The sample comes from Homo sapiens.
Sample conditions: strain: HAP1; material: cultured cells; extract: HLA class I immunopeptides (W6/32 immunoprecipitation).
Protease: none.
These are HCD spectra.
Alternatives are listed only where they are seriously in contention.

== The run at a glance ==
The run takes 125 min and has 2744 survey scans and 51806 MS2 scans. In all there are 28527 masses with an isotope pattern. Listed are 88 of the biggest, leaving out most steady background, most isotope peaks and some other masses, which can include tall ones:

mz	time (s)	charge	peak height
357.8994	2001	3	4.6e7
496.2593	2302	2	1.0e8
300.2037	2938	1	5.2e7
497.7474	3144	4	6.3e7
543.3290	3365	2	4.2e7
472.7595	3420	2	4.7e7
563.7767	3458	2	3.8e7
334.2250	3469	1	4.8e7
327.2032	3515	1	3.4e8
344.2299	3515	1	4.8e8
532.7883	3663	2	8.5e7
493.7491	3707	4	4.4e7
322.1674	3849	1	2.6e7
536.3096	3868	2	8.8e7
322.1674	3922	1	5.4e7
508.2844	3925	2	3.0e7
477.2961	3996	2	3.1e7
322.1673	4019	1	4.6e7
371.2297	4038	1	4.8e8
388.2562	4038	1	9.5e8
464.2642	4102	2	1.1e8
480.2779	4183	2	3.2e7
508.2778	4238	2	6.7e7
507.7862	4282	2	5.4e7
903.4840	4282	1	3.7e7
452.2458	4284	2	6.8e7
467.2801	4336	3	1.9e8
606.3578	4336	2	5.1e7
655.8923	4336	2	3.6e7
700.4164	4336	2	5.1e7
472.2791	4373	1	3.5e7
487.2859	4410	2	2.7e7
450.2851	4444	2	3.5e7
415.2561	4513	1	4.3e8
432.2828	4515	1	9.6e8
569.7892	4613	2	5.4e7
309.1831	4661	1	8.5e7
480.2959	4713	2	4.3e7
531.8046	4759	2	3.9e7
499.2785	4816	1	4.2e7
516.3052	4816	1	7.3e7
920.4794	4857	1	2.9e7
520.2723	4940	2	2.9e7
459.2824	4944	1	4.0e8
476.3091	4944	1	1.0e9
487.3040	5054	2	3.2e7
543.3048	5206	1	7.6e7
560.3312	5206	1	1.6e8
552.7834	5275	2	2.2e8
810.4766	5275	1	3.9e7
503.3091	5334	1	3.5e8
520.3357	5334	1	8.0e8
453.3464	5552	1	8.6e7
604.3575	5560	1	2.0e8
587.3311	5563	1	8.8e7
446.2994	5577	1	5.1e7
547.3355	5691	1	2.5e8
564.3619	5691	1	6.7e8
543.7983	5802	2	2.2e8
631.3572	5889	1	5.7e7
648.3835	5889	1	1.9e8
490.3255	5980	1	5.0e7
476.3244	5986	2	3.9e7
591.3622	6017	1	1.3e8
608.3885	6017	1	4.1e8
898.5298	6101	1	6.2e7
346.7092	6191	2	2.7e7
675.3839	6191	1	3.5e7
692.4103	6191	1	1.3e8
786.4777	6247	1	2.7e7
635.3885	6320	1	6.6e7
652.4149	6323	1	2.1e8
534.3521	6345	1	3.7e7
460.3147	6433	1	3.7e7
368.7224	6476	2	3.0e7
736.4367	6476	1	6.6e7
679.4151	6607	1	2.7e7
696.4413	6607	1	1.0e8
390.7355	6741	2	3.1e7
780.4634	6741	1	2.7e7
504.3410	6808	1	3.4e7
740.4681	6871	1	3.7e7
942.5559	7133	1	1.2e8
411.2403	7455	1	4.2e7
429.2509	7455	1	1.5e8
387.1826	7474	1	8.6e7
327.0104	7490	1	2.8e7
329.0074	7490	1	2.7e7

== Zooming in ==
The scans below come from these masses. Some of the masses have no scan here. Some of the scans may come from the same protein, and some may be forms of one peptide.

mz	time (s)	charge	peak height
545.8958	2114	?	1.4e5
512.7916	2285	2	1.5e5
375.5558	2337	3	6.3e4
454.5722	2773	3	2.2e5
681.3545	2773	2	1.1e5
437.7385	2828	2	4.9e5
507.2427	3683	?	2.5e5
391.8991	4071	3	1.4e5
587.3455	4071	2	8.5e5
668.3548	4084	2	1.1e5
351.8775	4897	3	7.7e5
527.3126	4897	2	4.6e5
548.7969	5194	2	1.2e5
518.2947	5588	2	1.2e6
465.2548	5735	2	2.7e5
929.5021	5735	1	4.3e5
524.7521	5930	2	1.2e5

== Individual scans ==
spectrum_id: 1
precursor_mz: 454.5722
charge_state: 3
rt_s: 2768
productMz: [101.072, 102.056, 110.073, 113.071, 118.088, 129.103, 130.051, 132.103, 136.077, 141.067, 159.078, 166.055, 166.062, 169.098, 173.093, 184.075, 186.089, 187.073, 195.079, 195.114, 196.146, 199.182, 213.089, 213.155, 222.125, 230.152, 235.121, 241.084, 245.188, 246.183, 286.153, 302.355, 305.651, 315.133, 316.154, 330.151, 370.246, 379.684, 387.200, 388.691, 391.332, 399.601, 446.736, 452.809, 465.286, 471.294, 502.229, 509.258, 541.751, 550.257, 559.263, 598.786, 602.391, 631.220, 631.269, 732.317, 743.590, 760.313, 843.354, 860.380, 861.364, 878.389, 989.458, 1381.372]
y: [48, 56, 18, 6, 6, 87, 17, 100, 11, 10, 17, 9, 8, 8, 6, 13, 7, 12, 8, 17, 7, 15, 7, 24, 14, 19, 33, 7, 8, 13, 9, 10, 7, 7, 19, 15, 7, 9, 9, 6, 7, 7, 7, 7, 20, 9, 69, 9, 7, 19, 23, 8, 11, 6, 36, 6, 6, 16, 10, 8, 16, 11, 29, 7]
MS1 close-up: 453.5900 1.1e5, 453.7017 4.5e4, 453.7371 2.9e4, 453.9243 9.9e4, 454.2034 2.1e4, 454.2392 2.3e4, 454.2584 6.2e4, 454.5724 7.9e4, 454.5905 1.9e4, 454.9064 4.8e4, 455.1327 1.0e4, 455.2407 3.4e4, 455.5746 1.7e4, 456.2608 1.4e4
Peptide matches:
1) RETDEETKQIL [99%]
Interpreted peaks: 101.07 = imm. Q | 102.06 = imm. E | 132.10 = y1 | 245.19 = y2 | 286.15 = b2 | 370.25 = int(KQI) | 387.20 = b3 | 471.29 = int(TKQI) | 502.23 = b4 | 550.26 = b9-H2O^2 | 559.26 = b9^2 | 602.39 = y5 | 631.27 = b5 | 732.32 = a6 | 760.31 = b6 | 843.35 = b7-H2O | 861.36 = b7 | 989.46 = b8

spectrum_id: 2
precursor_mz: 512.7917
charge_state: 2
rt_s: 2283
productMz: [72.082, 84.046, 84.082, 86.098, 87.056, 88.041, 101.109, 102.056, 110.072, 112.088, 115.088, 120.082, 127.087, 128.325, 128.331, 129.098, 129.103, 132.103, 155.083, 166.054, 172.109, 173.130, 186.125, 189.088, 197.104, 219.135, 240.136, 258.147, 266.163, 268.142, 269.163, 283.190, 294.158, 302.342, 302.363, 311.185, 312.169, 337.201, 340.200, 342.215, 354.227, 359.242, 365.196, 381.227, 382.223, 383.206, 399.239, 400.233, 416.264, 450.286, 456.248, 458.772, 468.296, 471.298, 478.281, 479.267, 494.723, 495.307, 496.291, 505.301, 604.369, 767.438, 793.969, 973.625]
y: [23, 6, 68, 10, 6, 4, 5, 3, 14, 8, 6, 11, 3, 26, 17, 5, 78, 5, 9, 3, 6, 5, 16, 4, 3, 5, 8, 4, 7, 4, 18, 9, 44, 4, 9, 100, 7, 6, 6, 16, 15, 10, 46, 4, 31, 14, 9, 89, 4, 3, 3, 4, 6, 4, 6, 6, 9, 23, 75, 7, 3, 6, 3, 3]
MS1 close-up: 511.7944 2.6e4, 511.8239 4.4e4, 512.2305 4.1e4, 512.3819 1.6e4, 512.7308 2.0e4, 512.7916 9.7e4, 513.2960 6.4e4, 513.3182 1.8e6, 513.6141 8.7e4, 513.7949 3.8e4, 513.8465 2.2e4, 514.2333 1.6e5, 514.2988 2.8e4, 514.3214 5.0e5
Peptide matches:
1) KEYVGKTSL [90%]
Interpreted peaks: 72.08 = imm. V | 84.05 = imm. E-H2O | 84.08 = imm. K-NH3 | 86.10 = imm. L/I | 101.11 = a1 | 102.06 = imm. E | 132.10 = y1 | 219.14 = y2 | 240.14 = b2-H2O | 258.15 = b2 | 505.30 = y5 | 604.37 = y6 | 767.44 = y7

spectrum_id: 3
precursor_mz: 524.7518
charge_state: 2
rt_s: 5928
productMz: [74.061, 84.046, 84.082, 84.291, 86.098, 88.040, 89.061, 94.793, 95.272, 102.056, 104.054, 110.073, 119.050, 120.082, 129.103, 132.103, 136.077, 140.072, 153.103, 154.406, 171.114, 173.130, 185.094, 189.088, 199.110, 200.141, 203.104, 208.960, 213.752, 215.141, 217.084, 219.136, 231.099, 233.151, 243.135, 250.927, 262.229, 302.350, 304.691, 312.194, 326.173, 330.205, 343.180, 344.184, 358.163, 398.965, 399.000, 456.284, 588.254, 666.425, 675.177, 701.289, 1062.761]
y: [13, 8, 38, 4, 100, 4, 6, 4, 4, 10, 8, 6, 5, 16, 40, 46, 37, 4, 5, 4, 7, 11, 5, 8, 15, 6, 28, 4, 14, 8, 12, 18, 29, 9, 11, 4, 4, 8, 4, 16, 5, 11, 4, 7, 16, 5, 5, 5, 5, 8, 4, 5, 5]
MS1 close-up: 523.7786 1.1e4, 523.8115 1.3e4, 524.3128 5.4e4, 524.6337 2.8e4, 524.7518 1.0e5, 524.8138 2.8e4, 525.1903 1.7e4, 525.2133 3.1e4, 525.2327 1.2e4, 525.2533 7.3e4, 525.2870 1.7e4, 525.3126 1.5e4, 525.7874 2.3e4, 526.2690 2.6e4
Peptide matches:
1) TEIEDMPTL [99%]
Interpreted peaks: 74.06 = a1 | 84.05 = imm. E-H2O | 86.10 = imm. L/I | 88.04 = imm. D | 102.06 = imm. E | 104.05 = imm. M | 132.10 = y1 | 171.11 = int(PT-CO) | 199.11 = int(PT) | 203.10 = a2 | 215.14 = y2-H2O | 231.10 = b2 | 233.15 = y2 | 243.14 = int(EI) | 312.19 = y3-H2O | 326.17 = b3-H2O | 330.21 = y3 | 344.18 = b3 | 358.16 = int(IED) | 588.25 = b5 | 701.29 = b6-H2O

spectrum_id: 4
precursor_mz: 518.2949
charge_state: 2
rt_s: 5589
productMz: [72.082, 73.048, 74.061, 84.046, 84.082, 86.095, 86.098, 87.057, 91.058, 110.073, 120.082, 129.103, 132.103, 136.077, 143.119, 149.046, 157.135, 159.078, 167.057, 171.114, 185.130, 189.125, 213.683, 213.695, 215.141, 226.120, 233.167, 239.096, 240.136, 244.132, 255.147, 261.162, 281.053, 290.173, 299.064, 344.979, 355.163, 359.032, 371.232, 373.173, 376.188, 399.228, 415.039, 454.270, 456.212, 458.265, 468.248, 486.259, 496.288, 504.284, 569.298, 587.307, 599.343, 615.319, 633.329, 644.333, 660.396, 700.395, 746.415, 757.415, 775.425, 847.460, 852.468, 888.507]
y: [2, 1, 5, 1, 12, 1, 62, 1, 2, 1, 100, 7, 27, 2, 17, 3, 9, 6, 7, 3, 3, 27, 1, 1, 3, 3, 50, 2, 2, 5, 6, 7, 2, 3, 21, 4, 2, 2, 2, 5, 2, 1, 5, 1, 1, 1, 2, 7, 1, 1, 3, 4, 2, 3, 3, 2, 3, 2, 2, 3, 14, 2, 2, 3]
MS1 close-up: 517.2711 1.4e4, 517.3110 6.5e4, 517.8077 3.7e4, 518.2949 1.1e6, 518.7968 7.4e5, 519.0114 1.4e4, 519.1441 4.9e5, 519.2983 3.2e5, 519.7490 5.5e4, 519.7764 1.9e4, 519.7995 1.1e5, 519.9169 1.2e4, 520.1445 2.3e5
Peptide matches:
1) FLDKELTGL [99%]
Interpreted peaks: 74.06 = imm. T | 84.05 = imm. E-H2O | 84.08 = imm. K-NH3 | 86.10 = imm. L/I | 120.08 = imm. F | 132.10 = y1 | 159.08 = int(TG) | 171.11 = y2-H2O | 189.13 = y2 | 215.14 = int(LT) | 233.17 = a2 | 244.13 = b4-NH3^2 | 261.16 = b2 | 290.17 = y3 | 355.16 = int(DKE-H2O) | 371.23 = int(KEL) | 373.17 = int(DKE) | 376.19 = b3 | 486.26 = int(LDKE) | 504.28 = b4 | 615.32 = b5-H2O | 633.33 = b5 | 660.40 = y6 | 746.42 = b6 | 757.42 = y7-H2O | 775.43 = y7 | 847.46 = b7 | 888.51 = y8

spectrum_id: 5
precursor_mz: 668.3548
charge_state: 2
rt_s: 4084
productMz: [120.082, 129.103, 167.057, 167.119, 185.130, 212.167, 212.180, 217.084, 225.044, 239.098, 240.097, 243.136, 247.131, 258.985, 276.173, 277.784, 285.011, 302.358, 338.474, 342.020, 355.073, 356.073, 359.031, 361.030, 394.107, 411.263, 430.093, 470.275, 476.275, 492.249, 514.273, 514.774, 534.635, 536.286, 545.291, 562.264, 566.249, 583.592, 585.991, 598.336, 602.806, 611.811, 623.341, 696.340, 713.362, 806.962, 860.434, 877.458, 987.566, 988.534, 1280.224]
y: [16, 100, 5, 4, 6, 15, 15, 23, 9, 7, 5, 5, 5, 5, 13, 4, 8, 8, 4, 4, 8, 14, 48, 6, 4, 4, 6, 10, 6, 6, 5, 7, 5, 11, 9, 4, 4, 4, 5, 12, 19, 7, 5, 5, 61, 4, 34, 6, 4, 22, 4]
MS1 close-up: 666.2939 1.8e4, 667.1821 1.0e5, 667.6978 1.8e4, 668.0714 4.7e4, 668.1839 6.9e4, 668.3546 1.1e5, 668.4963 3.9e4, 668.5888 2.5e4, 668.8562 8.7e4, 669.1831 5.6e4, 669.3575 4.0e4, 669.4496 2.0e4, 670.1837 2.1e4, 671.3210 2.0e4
Peptide matches:
1) REIAQDFKTDL [99%]
Interpreted peaks: 120.08 = imm. F | 247.13 = y2 | 470.28 = b4 | 476.28 = y4 | 492.25 = int(DFKT) | 536.29 = b9-H2O^2 | 545.29 = b9^2 | 598.34 = b5 | 602.81 = b10^2 | 623.34 = y5 | 696.34 = b6-NH3 | 713.36 = b6 | 860.43 = b7 | 988.53 = b8

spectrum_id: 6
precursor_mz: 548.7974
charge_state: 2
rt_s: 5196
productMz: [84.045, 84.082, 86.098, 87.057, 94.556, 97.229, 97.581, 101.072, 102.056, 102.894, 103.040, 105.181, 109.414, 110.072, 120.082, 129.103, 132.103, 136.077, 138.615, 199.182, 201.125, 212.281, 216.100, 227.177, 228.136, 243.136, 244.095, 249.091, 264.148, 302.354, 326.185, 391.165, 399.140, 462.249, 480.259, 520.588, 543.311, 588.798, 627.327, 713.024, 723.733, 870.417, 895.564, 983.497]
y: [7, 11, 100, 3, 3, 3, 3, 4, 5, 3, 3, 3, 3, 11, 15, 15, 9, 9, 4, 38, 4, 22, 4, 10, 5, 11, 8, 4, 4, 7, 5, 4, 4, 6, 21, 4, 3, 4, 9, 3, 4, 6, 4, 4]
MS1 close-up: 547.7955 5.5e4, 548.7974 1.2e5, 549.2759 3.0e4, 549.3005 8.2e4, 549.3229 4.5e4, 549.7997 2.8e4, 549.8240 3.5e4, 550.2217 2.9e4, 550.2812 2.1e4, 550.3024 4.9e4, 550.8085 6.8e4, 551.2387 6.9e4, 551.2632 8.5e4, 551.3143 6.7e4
Peptide matches:
1) ILNEFPGHGL [99%]
Interpreted peaks: 84.05 = imm. E-H2O | 86.10 = imm. L/I | 87.06 = imm. N | 102.06 = imm. E | 110.07 = imm. H | 120.08 = imm. F | 132.10 = y1 | 199.18 = a2 | 216.10 = int(NE-CO) | 227.18 = b2 | 228.14 = int(LN) | 244.10 = int(NE) | 326.19 = y3 | 391.17 = int(NEF) | 480.26 = y5 | 627.33 = y6 | 870.42 = y8 | 983.50 = y9

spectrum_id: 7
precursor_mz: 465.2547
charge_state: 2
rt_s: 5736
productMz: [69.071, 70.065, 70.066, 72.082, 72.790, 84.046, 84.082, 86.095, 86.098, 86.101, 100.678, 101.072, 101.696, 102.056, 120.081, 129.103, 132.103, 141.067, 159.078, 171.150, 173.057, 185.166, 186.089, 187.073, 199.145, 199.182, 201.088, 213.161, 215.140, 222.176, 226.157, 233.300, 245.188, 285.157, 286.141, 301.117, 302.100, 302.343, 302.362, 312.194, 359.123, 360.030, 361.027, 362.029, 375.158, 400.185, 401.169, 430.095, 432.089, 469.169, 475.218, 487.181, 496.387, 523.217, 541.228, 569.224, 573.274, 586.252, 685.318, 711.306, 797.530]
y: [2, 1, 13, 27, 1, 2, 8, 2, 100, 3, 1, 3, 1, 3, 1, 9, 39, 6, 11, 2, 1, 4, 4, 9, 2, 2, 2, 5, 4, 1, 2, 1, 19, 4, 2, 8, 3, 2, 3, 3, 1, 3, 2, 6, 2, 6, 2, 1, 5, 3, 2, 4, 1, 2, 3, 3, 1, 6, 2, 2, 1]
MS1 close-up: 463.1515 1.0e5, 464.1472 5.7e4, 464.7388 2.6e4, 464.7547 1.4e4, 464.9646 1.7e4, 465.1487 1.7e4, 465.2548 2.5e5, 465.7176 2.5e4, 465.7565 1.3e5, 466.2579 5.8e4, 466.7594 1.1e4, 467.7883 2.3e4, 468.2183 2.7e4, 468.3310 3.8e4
Peptide matches:
1) GEDGQVVLI [95%]
Interpreted peaks: 72.08 = imm. V | 84.05 = imm. E-H2O | 86.10 = imm. L/I | 101.07 = imm. Q | 102.06 = imm. E | 132.10 = y1 | 159.08 = a2 | 171.15 = int(VV-CO) | 173.06 = int(DG) | 185.17 = int(VL-CO) | 186.09 = int(GQ) | 187.07 = b2 | 199.15 = int(VV) | 213.16 = int(VL) | 245.19 = y2 | 285.16 = int(GQV) | 301.12 = int(DGQ) | 302.10 = b3 | 359.12 = b4 | 400.19 = int(DGQV) | 469.17 = b5-H2O | 487.18 = b5 | 569.22 = b6-NH3 | 586.25 = b6 | 685.32 = b7

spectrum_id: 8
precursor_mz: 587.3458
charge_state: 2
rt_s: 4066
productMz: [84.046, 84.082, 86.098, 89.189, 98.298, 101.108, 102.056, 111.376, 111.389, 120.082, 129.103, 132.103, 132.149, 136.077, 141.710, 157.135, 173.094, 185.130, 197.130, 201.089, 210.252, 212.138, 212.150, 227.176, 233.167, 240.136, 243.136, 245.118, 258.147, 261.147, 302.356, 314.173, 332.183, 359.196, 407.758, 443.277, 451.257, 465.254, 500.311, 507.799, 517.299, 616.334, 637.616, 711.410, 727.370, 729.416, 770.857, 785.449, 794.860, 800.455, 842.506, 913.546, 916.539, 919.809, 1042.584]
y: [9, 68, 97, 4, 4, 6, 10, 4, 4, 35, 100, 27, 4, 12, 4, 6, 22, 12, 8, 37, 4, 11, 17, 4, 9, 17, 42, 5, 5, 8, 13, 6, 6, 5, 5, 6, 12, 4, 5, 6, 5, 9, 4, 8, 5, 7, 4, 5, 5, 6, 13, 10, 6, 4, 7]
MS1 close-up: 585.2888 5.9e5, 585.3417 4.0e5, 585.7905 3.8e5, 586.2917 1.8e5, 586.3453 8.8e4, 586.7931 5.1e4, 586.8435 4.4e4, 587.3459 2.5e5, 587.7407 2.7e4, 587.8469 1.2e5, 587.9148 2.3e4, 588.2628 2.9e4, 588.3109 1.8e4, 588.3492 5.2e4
Peptide matches:
1) KETEKIIAEL [99%]
Interpreted peaks: 84.05 = imm. E-H2O | 84.08 = imm. K-NH3 | 86.10 = imm. L/I | 101.11 = a1 | 102.06 = imm. E | 132.10 = y1 | 240.14 = b2-H2O | 243.14 = y2-H2O | 258.15 = b2 | 261.15 = y2 | 314.17 = y3-H2O | 332.18 = y3 | 359.20 = b3 | 616.33 = b5 | 711.41 = b6-H2O | 729.42 = b6 | 842.51 = b7 | 913.55 = b8 | 916.54 = y8 | 1042.58 = b9

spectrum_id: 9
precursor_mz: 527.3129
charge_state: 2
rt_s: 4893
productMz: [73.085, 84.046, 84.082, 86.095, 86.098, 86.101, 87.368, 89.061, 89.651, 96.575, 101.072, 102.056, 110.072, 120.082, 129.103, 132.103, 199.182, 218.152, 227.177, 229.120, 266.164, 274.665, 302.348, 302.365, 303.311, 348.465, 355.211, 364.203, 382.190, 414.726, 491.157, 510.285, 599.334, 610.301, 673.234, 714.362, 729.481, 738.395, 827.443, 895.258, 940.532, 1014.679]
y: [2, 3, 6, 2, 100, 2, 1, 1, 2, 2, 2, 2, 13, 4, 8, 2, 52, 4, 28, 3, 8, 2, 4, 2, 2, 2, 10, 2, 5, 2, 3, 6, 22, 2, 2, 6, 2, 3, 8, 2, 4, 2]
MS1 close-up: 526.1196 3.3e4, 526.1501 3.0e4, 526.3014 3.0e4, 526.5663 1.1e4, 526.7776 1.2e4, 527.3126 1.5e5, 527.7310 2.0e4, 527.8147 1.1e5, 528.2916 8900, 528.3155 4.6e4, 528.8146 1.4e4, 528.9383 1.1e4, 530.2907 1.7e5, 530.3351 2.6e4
Peptide matches:
1) ILIDPFHKA [99%]
Interpreted peaks: 84.08 = imm. K-NH3 | 86.10 = imm. L/I | 110.07 = imm. H | 120.08 = imm. F | 199.18 = a2 | 218.15 = y2 | 227.18 = b2 | 229.12 = int(ID) | 266.16 = int(HK) | 355.21 = y3 | 382.19 = int(PFH) | 510.29 = int(PFHK) | 599.33 = y5 | 714.36 = y6 | 827.44 = y7 | 940.53 = y8

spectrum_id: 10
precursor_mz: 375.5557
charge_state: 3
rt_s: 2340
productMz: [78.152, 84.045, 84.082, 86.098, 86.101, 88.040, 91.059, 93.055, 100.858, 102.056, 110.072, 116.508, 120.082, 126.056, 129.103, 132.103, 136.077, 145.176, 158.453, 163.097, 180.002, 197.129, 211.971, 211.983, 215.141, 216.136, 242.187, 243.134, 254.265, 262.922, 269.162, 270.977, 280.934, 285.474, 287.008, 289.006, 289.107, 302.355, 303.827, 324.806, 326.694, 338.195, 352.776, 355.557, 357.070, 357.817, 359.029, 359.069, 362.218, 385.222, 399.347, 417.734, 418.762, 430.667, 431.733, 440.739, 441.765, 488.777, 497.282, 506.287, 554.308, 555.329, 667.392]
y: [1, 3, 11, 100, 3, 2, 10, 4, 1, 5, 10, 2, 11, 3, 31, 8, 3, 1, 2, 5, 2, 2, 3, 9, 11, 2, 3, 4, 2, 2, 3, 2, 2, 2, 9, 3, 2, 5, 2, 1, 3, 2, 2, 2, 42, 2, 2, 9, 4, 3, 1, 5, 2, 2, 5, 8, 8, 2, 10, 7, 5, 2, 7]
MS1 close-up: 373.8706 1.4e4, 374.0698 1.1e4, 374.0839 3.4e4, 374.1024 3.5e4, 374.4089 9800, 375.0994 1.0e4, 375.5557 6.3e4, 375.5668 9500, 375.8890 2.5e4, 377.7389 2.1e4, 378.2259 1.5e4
Peptide matches:
1) LESKIREHL [99%]
Interpreted peaks: 84.05 = imm. E-H2O | 84.08 = imm. K-NH3 | 86.10 = imm. L/I | 102.06 = imm. E | 110.07 = imm. H | 132.10 = y1 | 215.14 = a2 | 216.14 = int(SK) | 242.19 = int(KI) | 243.13 = b2 | 269.16 = y2 | 441.77 = y7^2 | 497.28 = b8^2 | 506.29 = y8^2 | 554.31 = y4 | 667.39 = y5

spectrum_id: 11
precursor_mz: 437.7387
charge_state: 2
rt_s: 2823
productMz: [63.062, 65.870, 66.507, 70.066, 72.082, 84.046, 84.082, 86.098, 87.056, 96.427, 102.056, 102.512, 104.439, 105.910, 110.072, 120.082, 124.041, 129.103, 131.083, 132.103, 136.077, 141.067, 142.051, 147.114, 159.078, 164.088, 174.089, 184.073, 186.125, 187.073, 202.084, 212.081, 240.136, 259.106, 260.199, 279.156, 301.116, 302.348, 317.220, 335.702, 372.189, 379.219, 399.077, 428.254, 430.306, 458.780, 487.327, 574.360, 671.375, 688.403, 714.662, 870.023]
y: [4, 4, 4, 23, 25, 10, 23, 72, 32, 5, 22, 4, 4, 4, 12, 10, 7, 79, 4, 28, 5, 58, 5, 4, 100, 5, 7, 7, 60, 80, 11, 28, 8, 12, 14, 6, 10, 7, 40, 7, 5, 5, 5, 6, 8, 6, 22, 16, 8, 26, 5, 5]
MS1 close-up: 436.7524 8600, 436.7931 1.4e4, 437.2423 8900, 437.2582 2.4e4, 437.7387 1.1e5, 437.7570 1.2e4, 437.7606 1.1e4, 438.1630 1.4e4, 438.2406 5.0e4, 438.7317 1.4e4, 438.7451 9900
Peptide matches:
1) GENSGIGKL [99%]
Interpreted peaks: 84.05 = imm. E-H2O | 84.08 = imm. K-NH3 | 86.10 = imm. L/I | 87.06 = imm. N | 102.06 = imm. E | 132.10 = y1 | 159.08 = a2 | 174.09 = int(NS-CO) | 184.07 = int(NS-H2O) | 186.13 = int(GK) | 187.07 = b2 | 202.08 = int(NS) | 259.11 = int(NSG) | 260.20 = y2 | 301.12 = b3 | 317.22 = y3 | 335.70 = y7-H2O^2 | 372.19 = b8^2 | 430.31 = y4 | 487.33 = y5 | 574.36 = y6 | 671.38 = y7-NH3 | 688.40 = y7

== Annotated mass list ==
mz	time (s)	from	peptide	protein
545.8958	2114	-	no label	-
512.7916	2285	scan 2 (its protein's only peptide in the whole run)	KEYVGKTSL	RAB24 (rests on one peptide)
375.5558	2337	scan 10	LESKIREHL	KRT18 (or a close relative)
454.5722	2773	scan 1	RETDEETKQIL	POLR3D
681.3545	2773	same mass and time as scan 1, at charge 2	RETDEETKQIL	POLR3D
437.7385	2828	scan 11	GENSGIGKL	MIS18BP1
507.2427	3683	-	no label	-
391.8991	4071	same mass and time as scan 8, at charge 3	KETEKIIAEL	KIF1A
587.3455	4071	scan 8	KETEKIIAEL	KIF1A
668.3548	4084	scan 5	REIAQDFKTDL	H3-3A (or a close relative)
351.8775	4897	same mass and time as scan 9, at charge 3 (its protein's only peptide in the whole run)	ILIDPFHKA	RPL15 (rests on one peptide)
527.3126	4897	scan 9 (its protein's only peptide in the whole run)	ILIDPFHKA	RPL15 (rests on one peptide)
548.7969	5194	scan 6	ILNEFPGHGL	ERCC5
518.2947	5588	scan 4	FLDKELTGL	HMGCR
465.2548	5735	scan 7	GEDGQVVLI	POLR3D
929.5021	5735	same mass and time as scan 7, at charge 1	GEDGQVVLI	POLR3D
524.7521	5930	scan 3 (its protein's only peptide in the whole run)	TEIEDMPTL	RNF168 (rests on one peptide)

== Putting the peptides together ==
- Scans 1 and 7: 2 peptides of DNA-directed RNA polymerase III subunit RPC4 (POLR3D, P05423). These scans cover residues 145-155 and 293-301 of its 398 residues.